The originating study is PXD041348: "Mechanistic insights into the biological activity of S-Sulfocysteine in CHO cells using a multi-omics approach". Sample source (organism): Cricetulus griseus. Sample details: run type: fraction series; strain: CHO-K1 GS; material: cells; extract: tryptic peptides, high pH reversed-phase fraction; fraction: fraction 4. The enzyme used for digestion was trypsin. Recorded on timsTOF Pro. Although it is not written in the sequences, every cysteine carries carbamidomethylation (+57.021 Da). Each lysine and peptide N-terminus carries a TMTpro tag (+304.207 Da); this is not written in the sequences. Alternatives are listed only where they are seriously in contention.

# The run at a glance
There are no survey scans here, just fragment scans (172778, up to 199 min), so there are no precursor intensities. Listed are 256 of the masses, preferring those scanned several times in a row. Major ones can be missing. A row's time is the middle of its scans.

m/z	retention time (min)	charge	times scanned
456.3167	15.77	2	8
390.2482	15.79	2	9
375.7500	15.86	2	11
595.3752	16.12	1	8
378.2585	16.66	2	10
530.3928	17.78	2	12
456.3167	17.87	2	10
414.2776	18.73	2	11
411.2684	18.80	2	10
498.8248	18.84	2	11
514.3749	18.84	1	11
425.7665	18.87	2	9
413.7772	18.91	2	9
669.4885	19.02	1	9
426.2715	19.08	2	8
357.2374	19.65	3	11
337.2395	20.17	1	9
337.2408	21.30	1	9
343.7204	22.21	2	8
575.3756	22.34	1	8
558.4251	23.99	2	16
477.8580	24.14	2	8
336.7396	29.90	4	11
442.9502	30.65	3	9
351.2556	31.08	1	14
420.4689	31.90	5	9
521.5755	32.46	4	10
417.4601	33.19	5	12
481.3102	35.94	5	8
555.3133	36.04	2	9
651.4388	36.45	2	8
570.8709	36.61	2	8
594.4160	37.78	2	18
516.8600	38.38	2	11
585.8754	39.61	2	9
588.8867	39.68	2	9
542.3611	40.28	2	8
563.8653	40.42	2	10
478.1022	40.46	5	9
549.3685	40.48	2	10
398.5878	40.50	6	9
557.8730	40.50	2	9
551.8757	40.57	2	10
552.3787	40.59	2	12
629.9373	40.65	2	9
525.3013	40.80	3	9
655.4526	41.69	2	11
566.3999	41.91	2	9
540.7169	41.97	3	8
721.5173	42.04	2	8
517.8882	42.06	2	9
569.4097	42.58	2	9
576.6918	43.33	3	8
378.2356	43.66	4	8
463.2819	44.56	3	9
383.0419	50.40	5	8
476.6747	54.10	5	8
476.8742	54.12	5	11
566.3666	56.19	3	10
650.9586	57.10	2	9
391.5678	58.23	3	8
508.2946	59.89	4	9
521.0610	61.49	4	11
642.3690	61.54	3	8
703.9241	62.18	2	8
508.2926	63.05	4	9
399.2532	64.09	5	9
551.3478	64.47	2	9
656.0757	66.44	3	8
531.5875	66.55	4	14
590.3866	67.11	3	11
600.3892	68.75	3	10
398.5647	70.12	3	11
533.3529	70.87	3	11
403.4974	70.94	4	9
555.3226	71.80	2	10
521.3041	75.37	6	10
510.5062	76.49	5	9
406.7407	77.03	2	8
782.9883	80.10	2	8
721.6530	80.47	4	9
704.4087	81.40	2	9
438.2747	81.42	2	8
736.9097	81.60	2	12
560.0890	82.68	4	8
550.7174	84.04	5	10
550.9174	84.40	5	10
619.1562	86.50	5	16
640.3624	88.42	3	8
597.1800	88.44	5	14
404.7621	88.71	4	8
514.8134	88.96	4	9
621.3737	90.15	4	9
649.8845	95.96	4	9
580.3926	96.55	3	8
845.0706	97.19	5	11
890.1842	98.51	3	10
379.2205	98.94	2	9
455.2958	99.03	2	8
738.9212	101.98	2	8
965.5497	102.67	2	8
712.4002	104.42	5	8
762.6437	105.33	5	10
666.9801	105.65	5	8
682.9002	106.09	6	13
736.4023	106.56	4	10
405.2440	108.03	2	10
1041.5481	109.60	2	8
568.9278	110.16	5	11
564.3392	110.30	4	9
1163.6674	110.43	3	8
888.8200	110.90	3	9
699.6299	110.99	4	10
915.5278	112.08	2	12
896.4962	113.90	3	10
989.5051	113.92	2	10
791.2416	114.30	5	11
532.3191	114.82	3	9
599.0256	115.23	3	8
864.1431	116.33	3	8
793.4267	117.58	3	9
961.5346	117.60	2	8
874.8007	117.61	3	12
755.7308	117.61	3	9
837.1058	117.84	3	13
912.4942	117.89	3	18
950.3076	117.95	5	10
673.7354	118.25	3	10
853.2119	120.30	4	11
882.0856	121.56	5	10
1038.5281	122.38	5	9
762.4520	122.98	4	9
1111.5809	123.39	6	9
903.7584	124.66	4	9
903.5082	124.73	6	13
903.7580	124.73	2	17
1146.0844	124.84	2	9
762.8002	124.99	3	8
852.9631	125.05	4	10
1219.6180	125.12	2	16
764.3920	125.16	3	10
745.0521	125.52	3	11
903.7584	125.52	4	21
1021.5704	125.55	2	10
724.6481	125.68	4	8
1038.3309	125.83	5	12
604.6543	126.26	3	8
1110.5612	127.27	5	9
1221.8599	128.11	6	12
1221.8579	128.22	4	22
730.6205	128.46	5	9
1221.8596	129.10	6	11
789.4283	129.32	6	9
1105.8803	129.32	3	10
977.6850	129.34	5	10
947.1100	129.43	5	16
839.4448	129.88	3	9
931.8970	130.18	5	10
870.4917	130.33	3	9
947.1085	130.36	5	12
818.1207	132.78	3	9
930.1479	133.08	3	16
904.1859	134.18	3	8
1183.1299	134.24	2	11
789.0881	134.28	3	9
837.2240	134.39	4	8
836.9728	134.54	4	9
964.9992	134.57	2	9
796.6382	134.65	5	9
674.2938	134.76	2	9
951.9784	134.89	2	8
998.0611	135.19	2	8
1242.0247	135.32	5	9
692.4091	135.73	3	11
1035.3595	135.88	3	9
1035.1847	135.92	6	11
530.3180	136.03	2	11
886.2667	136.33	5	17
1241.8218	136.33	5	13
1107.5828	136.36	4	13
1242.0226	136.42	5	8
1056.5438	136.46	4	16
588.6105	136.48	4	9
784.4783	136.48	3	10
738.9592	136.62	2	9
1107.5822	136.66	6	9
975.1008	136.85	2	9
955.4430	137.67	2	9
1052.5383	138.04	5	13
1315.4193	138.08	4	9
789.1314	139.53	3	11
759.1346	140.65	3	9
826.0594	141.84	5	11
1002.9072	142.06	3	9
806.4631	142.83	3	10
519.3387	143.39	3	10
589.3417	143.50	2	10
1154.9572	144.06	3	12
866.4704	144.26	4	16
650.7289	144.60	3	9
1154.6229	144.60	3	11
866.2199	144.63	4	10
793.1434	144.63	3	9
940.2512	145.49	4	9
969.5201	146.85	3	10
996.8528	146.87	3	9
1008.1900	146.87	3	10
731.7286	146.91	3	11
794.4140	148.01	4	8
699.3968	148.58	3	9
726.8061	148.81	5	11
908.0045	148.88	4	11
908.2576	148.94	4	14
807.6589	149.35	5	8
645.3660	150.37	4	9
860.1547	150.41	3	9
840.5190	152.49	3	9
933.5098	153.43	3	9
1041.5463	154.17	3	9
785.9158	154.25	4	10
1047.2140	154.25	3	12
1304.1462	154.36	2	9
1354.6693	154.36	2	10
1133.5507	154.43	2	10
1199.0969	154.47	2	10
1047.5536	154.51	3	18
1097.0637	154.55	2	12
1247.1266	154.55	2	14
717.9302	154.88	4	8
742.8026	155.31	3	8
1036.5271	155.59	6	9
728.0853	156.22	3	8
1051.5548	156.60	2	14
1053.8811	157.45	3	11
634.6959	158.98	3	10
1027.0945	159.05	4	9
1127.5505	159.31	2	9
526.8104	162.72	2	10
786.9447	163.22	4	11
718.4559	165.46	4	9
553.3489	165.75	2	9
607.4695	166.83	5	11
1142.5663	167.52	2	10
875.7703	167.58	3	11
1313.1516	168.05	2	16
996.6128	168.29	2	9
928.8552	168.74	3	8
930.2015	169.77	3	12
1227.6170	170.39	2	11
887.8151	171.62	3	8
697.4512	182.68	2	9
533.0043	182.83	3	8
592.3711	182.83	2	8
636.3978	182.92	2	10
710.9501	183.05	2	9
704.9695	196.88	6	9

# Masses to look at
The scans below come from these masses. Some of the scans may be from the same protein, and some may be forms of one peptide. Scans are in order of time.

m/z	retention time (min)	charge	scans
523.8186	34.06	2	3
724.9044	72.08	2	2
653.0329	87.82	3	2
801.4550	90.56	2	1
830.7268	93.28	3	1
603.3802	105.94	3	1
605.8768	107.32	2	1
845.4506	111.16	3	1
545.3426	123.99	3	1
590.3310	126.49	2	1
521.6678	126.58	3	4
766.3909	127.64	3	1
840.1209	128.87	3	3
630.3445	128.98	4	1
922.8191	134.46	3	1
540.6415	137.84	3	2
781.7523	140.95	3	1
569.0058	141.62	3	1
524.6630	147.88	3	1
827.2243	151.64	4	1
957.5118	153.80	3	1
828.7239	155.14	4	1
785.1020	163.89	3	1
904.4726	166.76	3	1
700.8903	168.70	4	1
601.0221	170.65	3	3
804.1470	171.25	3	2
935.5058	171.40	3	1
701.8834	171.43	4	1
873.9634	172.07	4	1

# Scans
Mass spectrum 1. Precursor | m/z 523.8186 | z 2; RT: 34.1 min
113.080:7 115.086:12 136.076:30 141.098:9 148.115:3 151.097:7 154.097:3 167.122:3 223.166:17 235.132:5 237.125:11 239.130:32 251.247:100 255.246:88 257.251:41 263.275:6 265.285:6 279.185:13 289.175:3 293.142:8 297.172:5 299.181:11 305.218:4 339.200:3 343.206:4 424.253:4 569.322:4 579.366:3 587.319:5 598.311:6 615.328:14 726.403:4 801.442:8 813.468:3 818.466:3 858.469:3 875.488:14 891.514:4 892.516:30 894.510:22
Peak annotations: nothing assigned
Proposed peptide: no reliable match

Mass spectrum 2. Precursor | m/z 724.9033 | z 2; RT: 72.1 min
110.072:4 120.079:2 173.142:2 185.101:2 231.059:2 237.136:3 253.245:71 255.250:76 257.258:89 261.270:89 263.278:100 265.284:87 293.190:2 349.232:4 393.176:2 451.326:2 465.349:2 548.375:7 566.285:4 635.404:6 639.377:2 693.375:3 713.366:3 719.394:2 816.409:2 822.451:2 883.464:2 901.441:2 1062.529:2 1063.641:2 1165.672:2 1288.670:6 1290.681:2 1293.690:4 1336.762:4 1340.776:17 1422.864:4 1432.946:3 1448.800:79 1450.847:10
Peak annotations: 120.079: immonium F; 451.326: y1; 548.375: y2; 566.285: b2; 635.404: y3; 713.366: b3; 901.441: b5; 1448.800: p
Proposed peptide: CTFTSPK (0.90)

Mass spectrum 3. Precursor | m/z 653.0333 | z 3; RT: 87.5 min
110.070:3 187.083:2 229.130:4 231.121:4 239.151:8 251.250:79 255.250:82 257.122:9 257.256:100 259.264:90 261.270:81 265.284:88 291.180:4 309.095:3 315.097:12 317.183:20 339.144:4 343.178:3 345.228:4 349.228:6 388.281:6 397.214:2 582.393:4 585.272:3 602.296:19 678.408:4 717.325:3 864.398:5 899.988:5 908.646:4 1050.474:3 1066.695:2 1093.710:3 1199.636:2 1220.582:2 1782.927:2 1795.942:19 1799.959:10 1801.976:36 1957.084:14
Peak annotations: 585.272: y5-NH3; 602.296: y5; 678.408: b6++; 717.325: y6; 864.398: y7; 1050.474: y8; 1093.710: b4; 1220.582: y10; 1957.084: p
Proposed peptide: KVAWFDQQNGR (0.90)

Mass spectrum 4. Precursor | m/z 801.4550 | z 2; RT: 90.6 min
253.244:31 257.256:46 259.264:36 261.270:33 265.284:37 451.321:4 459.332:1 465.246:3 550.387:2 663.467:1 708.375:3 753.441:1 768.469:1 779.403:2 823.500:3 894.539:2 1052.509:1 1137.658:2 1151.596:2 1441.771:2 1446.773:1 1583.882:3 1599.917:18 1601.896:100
Peak annotations: 451.321: y1; 465.246: b1; 550.387: y2; 663.467: y3; 708.375: b4; 779.403: b5; 823.500: y4; 894.539: y5; 1052.509: b7; 1137.658: y8; 1151.596: b8; 1601.896: p
Proposed peptide: CSGVACLVK (0.90)

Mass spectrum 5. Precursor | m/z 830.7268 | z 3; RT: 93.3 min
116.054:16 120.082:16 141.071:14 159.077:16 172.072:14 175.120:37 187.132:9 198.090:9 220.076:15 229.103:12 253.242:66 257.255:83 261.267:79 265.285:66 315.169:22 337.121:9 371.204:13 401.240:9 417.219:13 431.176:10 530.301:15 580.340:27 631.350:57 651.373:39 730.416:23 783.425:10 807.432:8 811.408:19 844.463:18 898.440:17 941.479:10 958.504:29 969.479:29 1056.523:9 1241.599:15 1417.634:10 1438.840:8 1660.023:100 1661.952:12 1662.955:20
Peak annotations: 120.082: immonium F; 175.120: y1; 417.219: y4; 530.301: y5; 580.340: b3; 631.350: y6; 651.373: b4; 730.416: y7; 811.408: b5; 844.463: y8; 898.440: b6; 941.479: y9-NH3; 958.504: y9; 969.479: b7; 1056.523: b8; 1241.599: b10; 1417.634: y13-NH3
Proposed peptide: AFGACSASQGCMNNVTLGNAR (0.99)

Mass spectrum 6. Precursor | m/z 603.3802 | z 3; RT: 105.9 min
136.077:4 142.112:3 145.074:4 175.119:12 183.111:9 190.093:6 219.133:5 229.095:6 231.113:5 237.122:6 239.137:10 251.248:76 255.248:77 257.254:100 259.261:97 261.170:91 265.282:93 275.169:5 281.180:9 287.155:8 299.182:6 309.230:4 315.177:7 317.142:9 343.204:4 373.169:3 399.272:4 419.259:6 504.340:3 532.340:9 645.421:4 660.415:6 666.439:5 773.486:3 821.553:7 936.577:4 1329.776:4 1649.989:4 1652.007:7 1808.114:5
Peak annotations: 175.119: y1; 419.259: b1; 504.340: a2; 532.340: b2; 645.421: b3; 773.486: b4; 821.553: y4; 936.577: y5; 1808.114: p
Proposed peptide: NLLQVDLTKR (0.90)

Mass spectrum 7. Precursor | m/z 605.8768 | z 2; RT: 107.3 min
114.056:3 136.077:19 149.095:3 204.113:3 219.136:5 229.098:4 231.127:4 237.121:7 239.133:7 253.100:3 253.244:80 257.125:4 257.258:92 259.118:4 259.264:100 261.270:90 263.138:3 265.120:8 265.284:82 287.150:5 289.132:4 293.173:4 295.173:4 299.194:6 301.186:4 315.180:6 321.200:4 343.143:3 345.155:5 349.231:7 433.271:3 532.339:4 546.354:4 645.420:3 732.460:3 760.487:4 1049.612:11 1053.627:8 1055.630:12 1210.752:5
Peak annotations: 136.077: immonium Y; 433.271: b1; 546.354: b2; 760.487: b4; 1210.752: p
Proposed peptide: QLLTYIR (0.90)

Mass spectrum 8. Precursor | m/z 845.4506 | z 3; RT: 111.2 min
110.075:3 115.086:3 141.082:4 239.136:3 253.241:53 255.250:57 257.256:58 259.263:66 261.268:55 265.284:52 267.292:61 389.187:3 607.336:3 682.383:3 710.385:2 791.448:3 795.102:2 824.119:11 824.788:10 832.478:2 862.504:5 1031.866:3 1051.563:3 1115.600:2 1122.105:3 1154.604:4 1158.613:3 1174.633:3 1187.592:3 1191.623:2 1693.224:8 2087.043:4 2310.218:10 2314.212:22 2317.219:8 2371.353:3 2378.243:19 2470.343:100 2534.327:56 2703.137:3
Peak annotations: 607.336: b4; 791.448: b6; 824.119: p-CH4SO+++; 862.504: b7; 1051.563: y6-NH3
Proposed peptide: SGTGIAAMSVMRPEMIM[Oxidation]K (0.25) or SGTGIAAMSVMRPEM[Oxidation]IMK (0.20) or SGTGIAAM[Oxidation]SVMRPEMIMK (0.05) or LQTRSHSMSSTYKEDR (0.05)

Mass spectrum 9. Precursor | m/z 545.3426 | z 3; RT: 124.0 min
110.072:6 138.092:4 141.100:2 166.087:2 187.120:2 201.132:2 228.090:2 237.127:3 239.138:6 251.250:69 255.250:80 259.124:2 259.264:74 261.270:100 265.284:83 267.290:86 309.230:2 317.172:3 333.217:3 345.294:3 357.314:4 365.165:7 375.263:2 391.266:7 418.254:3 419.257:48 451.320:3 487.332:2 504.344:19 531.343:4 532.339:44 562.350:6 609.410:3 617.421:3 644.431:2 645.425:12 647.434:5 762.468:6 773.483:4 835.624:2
Relative to scan 6, this peptide measures about 174.11 Da lighter. Recurring here: scan 6's b1, b2, b3 and b4. Shifted by that mass: that scan's y4 to 647.434 (y3 here), y5 to 762.468 (y4 here).
Peak annotations: 391.266: a1; 419.257: b1; 451.320: y1; 504.344: a2; 532.339: b2; 645.425: b3; 647.434: y3; 762.468: y4; 773.483: b4
Proposed peptide: NLLQVDLT[Dehydrated]K (0.80) or NLLQVD[Dehydrated]LTK (0.05)

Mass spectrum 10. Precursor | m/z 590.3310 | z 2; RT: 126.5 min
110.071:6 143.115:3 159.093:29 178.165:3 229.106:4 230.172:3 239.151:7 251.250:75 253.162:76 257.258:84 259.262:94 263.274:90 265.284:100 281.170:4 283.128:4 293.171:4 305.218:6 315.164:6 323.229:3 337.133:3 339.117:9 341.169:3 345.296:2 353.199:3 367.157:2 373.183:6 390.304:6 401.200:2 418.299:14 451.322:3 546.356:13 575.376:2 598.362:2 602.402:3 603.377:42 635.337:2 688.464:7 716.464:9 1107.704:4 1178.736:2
Peak annotations: nothing assigned
Proposed peptide: no reliable match

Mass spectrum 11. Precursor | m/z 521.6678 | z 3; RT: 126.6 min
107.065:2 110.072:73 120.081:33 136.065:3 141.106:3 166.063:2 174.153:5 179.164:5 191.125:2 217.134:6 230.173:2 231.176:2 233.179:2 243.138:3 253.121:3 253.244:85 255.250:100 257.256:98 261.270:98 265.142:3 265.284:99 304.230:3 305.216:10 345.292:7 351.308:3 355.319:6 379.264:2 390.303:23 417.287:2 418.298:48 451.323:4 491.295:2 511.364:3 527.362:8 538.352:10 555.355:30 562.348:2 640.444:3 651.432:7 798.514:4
Peak annotations: 110.072: immonium H; 120.081: immonium F; 305.216: tag ion; 390.303: a1; 418.298: b1; 451.323: y1; 527.362: a2; 538.352: y2; 555.355: b2; 640.444: a3; 651.432: y3; 798.514: y4
Proposed peptide: IHIPFISK (0.85)

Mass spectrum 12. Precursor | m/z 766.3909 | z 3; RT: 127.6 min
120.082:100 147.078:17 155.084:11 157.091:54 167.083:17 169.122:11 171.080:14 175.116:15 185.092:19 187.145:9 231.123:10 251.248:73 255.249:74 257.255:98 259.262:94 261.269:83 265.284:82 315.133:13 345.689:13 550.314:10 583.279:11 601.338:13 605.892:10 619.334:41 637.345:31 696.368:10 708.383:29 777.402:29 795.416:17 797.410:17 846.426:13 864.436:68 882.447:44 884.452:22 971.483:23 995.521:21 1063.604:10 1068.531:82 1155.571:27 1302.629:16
Peak annotations: 120.082: immonium F; 167.083: int. SP-H2O; 175.116: y1; 185.092: int. SP; 550.314: b3; 583.279: y5; 619.334: b4-H2O; 637.345: b4; 696.368: y6; 708.383: b5; 777.402: b6-H2O; 795.416: b6; 797.410: y7; 864.436: b7-H2O; 882.447: b7; 884.452: y8; 971.483: y9; 995.521: b8; 1068.531: y10; 1155.571: y11; 1302.629: y12
Proposed peptide: SASSASSLFSPSSTLFSSSR (0.99)

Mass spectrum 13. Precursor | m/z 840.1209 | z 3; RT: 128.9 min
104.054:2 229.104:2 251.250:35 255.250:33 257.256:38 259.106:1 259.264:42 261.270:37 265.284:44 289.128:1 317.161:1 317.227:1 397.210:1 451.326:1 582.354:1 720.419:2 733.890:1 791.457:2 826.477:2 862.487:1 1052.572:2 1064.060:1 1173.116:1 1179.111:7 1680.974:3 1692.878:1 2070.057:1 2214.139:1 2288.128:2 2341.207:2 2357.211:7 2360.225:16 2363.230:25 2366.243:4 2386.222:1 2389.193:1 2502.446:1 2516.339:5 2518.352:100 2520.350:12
Peak annotations: 104.054: immonium M; 451.326: y1; 582.354: y2; 720.419: b5; 733.890: b12++; 791.457: b6; 826.477: y4; 862.487: b7; 1052.572: y6; 1064.060: y17++; 1692.878: b14; 2070.057: y16; 2518.352: p
Proposed peptide: SGTGIAAMSVMRPEMIMK (0.90)

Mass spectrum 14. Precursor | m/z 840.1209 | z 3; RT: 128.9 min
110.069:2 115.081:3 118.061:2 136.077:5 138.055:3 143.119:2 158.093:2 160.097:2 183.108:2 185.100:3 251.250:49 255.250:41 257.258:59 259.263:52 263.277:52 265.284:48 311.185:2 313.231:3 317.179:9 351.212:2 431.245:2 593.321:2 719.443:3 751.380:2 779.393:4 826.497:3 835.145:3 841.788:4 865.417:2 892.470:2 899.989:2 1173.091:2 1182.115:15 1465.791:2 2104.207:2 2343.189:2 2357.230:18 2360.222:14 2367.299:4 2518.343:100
Peak annotations: 826.497: y4; 899.989: y13++; 2518.343: p
Proposed peptide: SGTGIAAMSVMRPEMIMK (0.60) or GRVPYPGMVNREVLDQVER (0.15)

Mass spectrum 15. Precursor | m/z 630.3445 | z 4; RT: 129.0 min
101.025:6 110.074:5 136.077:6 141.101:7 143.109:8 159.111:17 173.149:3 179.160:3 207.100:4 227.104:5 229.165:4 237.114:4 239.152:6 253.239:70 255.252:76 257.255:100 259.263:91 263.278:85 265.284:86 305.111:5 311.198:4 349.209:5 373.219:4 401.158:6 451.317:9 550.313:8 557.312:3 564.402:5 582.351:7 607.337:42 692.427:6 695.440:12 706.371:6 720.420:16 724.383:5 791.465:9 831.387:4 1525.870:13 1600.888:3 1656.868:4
The same neutral mass as scan 13, at another charge and at about the same time. Shared peaks include that scan's b5, b6, y1 and y2.
Peak annotations: 451.317: y1; 550.313: b3; 582.351: y2; 607.337: b4; 692.427: a5; 695.440: y3; 720.420: b5; 791.465: b6; 1656.868: y11
Proposed peptide: SGTGIAAMSVMRPEMIMK (0.90)

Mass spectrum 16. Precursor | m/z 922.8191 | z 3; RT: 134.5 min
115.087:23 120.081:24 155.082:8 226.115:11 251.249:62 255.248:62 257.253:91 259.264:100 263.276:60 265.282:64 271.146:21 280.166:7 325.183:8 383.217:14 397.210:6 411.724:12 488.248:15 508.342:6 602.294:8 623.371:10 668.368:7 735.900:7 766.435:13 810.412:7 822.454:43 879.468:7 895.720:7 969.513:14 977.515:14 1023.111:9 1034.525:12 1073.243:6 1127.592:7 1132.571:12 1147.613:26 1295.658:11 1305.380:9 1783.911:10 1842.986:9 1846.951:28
Peak annotations: 120.081: immonium F; 325.183: int. PQV; 383.217: y4++; 411.724: y5++; 488.248: int. PQVY; 508.342: y2; 668.368: y3; 810.412: y11++; 822.454: y5; 969.513: y6; 977.515: b7; 1034.525: b8; 1132.571: y7; 1147.613: b9; 1295.658: y8
Proposed peptide: QLGSTGEGLPQVYYFGPCGK (0.99)

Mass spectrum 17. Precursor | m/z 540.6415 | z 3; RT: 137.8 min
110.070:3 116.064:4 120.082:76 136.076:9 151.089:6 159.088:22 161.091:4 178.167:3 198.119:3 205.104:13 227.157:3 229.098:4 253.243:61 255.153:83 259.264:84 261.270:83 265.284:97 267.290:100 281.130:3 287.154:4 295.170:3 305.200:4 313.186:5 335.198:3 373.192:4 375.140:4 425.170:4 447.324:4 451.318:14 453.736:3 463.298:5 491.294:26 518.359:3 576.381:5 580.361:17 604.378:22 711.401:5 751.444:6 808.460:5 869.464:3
Peak annotations: 120.082: immonium F; 451.318: y1; 463.298: a1; 491.294: b1; 576.381: a2; 580.361: y2; 604.378: b2; 711.401: y3; 751.444: b3; 808.460: b4; 869.464: y5
Proposed peptide: WLFGTMEK (0.99)

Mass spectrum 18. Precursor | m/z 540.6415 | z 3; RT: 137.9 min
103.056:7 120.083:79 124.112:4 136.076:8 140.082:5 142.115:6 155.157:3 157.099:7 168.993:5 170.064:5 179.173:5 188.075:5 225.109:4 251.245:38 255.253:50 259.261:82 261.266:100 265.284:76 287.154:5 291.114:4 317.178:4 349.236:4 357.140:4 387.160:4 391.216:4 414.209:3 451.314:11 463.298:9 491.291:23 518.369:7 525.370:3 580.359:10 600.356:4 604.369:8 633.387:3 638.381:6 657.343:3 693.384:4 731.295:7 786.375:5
The same precursor as scan 17 and at about the same time. The peaks in common include that scan's b1, b2, y1 and y2.
Peak annotations: 120.083: immonium F; 451.314: y1; 463.298: a1; 491.291: b1; 580.359: y2; 604.369: b2; 693.384: y3-H2O
Proposed peptide: WLFGTMEK (0.90)

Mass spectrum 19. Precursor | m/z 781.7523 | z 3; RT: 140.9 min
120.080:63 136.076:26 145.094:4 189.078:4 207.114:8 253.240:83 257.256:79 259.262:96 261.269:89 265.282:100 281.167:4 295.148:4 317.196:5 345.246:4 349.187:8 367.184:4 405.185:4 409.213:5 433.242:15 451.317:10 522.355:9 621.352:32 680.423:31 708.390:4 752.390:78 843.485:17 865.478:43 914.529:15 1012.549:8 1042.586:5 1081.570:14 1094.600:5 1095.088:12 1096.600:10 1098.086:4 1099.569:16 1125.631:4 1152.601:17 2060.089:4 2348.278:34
Peak annotations: 120.080: immonium F; 136.076: immonium Y; 451.317: y1; 522.355: y2; 621.352: b4; 680.423: y4; 752.390: b5; 843.485: y5; 865.478: b6; 914.529: y6; 1012.549: b7; 1042.586: y8; 1081.570: b8-H2O; 1099.569: b8; 1152.601: b9-H2O
Proposed peptide: ASSAMIFSAMGAAYGTAK (0.99)

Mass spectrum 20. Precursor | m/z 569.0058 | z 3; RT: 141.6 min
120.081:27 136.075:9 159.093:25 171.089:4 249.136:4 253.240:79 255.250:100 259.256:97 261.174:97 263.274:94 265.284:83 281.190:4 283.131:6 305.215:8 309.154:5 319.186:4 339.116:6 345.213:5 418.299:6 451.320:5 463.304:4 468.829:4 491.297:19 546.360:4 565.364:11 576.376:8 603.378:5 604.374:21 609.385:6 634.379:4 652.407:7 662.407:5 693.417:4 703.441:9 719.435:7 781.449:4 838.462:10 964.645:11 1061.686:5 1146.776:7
Peak annotations: 159.093: immonium W; 305.215: tag ion; 451.320: y1; 463.304: a1; 491.297: b1; 565.364: y2; 576.376: a2; 604.374: b2; 662.407: y3; 703.441: b3; 719.435: y4
Proposed peptide: WLVPWGPNK (0.90)

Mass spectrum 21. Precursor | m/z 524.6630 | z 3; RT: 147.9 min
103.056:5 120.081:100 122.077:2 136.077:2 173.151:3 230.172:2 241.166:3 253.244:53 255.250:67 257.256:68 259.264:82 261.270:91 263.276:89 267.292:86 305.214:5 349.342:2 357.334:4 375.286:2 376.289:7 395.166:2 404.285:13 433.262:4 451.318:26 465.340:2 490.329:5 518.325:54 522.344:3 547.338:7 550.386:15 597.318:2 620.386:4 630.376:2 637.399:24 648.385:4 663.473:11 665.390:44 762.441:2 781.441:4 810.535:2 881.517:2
Peak annotations: 120.081: immonium F; 305.214: tag ion; 376.289: a1; 404.285: b1; 451.318: y1; 490.329: a2; 518.325: b2; 550.386: y2; 637.399: a3; 663.473: y3; 665.390: b3; 762.441: b4; 810.535: y4
Proposed peptide: VNFPFLVK (0.99)

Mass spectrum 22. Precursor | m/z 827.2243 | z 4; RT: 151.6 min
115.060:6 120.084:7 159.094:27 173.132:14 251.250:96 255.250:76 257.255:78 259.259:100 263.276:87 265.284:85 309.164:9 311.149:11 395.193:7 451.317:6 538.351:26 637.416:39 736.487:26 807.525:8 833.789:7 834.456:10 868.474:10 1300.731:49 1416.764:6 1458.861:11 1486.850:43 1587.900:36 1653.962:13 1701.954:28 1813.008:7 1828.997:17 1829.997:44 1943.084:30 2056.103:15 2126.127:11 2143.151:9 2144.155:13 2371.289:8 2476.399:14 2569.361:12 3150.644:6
Peak annotations: 159.094: immonium W; 451.317: y1; 538.351: y2; 637.416: y3; 736.487: y4; 807.525: y5; 868.474: b5; 1458.861: y11-H2O; 1486.850: b7; 1587.900: b8; 1701.954: b9; 1829.997: b10; 1943.084: b11; 2126.127: b13-H2O; 2144.155: b13; 2371.289: b15
Proposed peptide: YTALDKWTNQLNSLNQAVVSK (0.99)

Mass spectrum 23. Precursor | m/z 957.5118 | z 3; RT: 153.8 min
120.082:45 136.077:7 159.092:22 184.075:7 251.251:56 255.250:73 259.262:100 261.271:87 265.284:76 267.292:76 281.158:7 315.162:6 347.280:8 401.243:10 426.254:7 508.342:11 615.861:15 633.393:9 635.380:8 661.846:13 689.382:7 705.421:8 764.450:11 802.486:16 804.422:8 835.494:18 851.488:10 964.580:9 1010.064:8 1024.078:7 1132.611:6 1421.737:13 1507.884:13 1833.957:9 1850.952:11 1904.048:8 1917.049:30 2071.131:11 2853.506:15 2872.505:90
Peak annotations: 120.082: immonium F; 159.092: immonium W; 508.342: y2; 633.393: b4; 764.450: y4; 835.494: y5; 851.488: b6; 964.580: b7; 1132.611: y8-NH3; 1421.737: b11
Proposed peptide: GATVAFLNDEVWNLSNAQQGK (0.90)

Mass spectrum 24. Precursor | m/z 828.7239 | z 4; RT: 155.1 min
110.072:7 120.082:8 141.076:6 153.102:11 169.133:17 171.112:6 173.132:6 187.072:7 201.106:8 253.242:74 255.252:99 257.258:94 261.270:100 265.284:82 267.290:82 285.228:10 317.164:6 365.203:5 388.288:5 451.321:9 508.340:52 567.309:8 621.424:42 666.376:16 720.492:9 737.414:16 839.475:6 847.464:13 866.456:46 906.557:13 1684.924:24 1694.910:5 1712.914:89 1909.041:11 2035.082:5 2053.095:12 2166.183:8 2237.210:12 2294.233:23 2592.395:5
Peak annotations: nothing assigned
Proposed peptide: none found

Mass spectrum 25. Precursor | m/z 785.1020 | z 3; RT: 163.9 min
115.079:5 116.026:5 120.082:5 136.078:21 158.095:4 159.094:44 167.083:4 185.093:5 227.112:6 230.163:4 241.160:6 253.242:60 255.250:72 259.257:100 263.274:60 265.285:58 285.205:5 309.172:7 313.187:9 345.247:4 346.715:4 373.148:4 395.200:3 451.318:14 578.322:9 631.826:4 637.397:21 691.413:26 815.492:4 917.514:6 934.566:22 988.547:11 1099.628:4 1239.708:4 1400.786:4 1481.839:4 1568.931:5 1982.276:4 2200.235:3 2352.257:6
Peak annotations: 159.094: immonium W; 451.318: y1; 578.322: b2; 637.397: y2; 691.413: b3; 917.514: b5; 934.566: y5; 988.547: b6
Proposed peptide: LCLPEAWSSAPSLWK (0.99)

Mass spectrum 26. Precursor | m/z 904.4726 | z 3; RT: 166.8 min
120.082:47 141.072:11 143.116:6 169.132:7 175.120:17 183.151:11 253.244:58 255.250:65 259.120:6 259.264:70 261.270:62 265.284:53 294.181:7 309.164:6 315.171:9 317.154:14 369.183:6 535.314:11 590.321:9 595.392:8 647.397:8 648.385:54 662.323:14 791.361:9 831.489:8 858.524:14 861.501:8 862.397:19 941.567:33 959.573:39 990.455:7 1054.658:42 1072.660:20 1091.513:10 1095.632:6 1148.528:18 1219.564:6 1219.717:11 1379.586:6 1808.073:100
Peak annotations: 120.082: immonium F; 175.120: y1; 535.314: b2; 648.385: b3; 662.323: y6; 791.361: y7; 858.524: b5; 862.397: y8; 941.567: b6-H2O; 959.573: b6; 990.455: y9; 1054.658: b7-H2O; 1072.660: b7; 1091.513: y10; 1148.528: y11; 1219.564: y12; 1219.717: b8; 1379.586: y13
Proposed peptide: TELPLTLFLCAGTQAESAQSNR (0.99)

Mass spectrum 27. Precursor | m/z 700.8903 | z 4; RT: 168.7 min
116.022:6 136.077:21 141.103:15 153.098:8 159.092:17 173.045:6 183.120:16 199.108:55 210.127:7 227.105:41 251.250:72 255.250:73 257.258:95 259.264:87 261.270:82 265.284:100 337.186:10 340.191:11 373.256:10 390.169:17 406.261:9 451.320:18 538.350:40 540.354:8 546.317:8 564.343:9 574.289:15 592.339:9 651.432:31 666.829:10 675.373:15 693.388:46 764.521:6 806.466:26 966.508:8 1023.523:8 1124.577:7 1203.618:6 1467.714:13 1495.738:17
Peak annotations: 136.077: immonium Y; 159.092: immonium W; 406.261: b1; 451.320: y1; 538.350: y2; 564.343: a2; 574.289: int. PEYLA; 592.339: b2; 651.432: y3; 675.373: b3-H2O; 693.388: b3; 764.521: y4; 806.466: b4; 966.508: b5; 1023.523: b6; 1124.577: b7; 1203.618: b8-H2O; 1495.738: b10-H2O
Proposed peptide: TWTLCGTPEYLAPEIILSK (0.99)

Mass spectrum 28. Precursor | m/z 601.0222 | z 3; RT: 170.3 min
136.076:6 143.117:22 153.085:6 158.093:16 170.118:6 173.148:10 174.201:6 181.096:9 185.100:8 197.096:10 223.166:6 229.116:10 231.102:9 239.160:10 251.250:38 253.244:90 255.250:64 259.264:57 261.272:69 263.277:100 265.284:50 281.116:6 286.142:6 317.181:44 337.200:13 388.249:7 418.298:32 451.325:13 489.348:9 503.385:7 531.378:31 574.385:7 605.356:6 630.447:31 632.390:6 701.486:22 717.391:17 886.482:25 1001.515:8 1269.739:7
Peak annotations: 158.093: y1-NH3; 418.298: b1; 503.385: a2; 531.378: b2; 630.447: b3; 701.486: b4; 886.482: y8; 1001.515: y9
Proposed peptide: LLVAVDGINALWGR (0.90)

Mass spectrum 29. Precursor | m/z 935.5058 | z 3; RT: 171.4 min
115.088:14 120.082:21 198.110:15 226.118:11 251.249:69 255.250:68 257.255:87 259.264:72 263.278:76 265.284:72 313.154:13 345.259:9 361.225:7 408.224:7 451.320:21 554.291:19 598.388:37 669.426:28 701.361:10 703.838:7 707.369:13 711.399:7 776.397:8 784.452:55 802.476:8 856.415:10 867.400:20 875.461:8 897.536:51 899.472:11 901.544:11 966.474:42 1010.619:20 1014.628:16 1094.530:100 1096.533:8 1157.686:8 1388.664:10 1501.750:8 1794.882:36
Peak annotations: 120.082: immonium F; 226.118: int. QP; 451.320: y1; 554.291: int. PQSLQ; 598.388: y2; 669.426: y3; 701.361: int. PQSLQF; 707.369: b3; 784.452: y4; 867.400: b4; 897.536: y5; 966.474: b5; 1010.619: y6; 1094.530: b6; 1157.686: y7; 1388.664: b9-H2O; 1501.750: b10-H2O; 1794.882: b12
Proposed peptide: CIECVQPQSLQFIIDAFK (0.99)

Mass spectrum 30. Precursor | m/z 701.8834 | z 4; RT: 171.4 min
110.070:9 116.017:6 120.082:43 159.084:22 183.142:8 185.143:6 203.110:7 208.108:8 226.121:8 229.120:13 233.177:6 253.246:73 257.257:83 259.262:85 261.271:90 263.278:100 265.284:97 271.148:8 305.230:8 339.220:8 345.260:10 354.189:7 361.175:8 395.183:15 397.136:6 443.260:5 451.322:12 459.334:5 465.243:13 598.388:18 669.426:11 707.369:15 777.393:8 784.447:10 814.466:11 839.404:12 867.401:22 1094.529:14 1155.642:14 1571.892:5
Same neutral mass as scan 29, at another charge and at about the same time. The peaks in common include scan 29's b3, b4, b6, y1, y2, y3 and y4.
Peak annotations: 120.082: immonium F; 451.322: y1; 465.243: b1; 598.388: y2; 669.426: y3; 707.369: b3; 784.447: y4; 839.404: a4; 867.401: b4; 1094.529: b6
Proposed peptide: CIECVQPQSLQFIIDAFK (0.90)

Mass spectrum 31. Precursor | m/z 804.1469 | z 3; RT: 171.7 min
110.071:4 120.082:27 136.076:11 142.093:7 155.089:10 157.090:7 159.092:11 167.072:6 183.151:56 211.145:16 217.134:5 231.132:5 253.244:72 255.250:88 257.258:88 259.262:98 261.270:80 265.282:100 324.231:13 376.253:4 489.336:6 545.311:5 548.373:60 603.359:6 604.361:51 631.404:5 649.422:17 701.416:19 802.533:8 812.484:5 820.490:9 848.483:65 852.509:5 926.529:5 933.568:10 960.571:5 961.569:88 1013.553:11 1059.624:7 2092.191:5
Peak annotations: 120.082: immonium F; 136.076: immonium Y; 324.231: int. LPI; 376.253: b1; 489.336: b2; 548.373: y2; 604.361: b3; 631.404: y3-H2O; 649.422: y3; 701.416: b4; 812.484: y4; 820.490: a5; 848.483: b5; 926.529: y5; 933.568: a6; 961.569: b6; 1013.553: y6
Proposed peptide: ALDPFLPILISNYTPK (0.99)

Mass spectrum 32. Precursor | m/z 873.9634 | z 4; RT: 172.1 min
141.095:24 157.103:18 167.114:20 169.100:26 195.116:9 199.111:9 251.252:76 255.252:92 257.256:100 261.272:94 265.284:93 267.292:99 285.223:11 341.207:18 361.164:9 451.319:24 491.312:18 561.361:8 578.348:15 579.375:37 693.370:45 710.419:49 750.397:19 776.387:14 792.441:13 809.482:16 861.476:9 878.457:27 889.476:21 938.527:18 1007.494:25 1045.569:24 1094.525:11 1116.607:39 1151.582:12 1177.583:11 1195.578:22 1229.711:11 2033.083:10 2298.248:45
Peak annotations: 451.319: y1; 491.312: b2; 578.348: b3; 579.375: y2; 693.370: b4; 710.419: y3; 750.397: b5; 809.482: y4; 878.457: b6; 938.527: y5; 1007.494: b7; 1094.525: b8; 1177.583: b9-H2O; 1195.578: b9; 2033.083: y17; 2298.248: y20
Proposed peptide: SVSDGQESTPPAPAPTSGIVGALMEVMQK (0.99)

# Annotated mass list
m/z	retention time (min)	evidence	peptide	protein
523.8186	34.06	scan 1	unknown	-
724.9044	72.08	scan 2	CTFTSPK	Wls
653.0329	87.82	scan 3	KVAWFDQQNGR	H1.10 linker histone (A0A8C2M9P6)
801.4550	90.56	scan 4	CSGVACLVK	Wasl
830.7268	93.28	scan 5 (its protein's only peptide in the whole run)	AFGACSASQGCMNNVTLGNAR	Oplah (rests on one peptide)
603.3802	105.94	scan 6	NLLQVDLTKR	PRKACA (or a close relative)
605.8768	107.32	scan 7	QLLTYIR	COP9 signalosome complex subunit 2 (A0A061HZ28)
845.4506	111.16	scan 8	SGTGIAAMSVMRPEMIM[Oxidation]K (only a guess)	Atp6v0c, if the peptide is right
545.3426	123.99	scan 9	NLLQVDLT[Dehydrated]K (site uncertain)	PRKACA (or a close relative)
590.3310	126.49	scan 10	unknown	-
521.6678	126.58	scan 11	IHIPFISK	COP9 signalosome complex subunit 2 (A0A061HZ28)
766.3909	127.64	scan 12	SASSASSLFSPSSTLFSSSR	Pum1
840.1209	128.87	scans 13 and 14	SGTGIAAMSVMRPEMIMK	Atp6v0c
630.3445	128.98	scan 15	SGTGIAAMSVMRPEMIMK	Atp6v0c
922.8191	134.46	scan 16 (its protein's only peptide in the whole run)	QLGSTGEGLPQVYYFGPCGK	Csnk1g1 (rests on one peptide)
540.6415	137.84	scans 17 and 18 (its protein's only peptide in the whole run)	WLFGTMEK	Chka (rests on one peptide)
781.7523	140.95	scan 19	ASSAMIFSAMGAAYGTAK	Atp6v0c
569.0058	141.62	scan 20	WLVPWGPNK	Wls
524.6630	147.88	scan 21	VNFPFLVK	PRKACA
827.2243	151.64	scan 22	YTALDKWTNQLNSLNQAVVSK	COP9 signalosome complex subunit 2 (A0A061HZ28)
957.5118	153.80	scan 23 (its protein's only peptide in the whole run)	GATVAFLNDEVWNLSNAQQGK	Cryzl1 (rests on one peptide)
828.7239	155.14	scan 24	unknown	-
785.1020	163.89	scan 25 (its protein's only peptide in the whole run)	LCLPEAWSSAPSLWK	Kbtbd4 (rests on one peptide)
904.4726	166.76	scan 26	TELPLTLFLCAGTQAESAQSNR	Grwd1
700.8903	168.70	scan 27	TWTLCGTPEYLAPEIILSK	PRKACA (or a close relative)
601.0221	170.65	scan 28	LLVAVDGINALWGR	Dap3
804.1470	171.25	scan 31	ALDPFLPILISNYTPK	Dap3
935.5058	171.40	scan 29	CIECVQPQSLQFIIDAFK	Pum1
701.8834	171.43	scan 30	CIECVQPQSLQFIIDAFK	Pum1
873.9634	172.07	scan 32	SVSDGQESTPPAPAPTSGIVGALMEVMQK	Wasl

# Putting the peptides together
- Scans 2 and 20: 2 peptides of Protein wntless homolog isoform X1 (Wls, A0A061IGC0). These scans cover residues 62-70 and 162-168 of its 541 residues.
- Scans 4 and 32: 2 peptides of Actin nucleation-promoting factor WASL (Wasl, A0A8C2MXP6). These scans cover residues 58-66 and 443-471 of its 499 residues.
- Scans 6, 9, 21 and 27: 4 peptides of cAMP-dependent protein kinase catalytic subunit alpha (PRKACA, P25321). These scans cover residues 99-106, 196-214 and 272-281 of its 351 residues. 3 of the peptides could also come from a close relative.
- Scans 7, 11 and 22: 3 peptides of COP9 signalosome complex subunit 2 (H671_6g15681, A0A061HZ28). These scans cover residues 94-100, 380-387 and 432-452 of its 454 residues.
- Scans 12, 29 and 30: 2 peptides of Pumilio homolog 1 (Pum1, A0A9J7FAF3). These scans cover residues 801-820 and 983-1000 of its 1192 residues.
- Scans 13, 15 and 19: 2 peptides of V-type proton ATPase proteolipid subunit (Atp6v0c, G3I2T6). These scans cover residues 19-54 of its 155 residues. Scans 8 and 14 may belong here too.
- Scans 28 and 31: 2 peptides of Small ribosomal subunit protein mS29 (Dap3, G3HC35). These scans cover residues 251-264 and 329-344 of its 391 residues.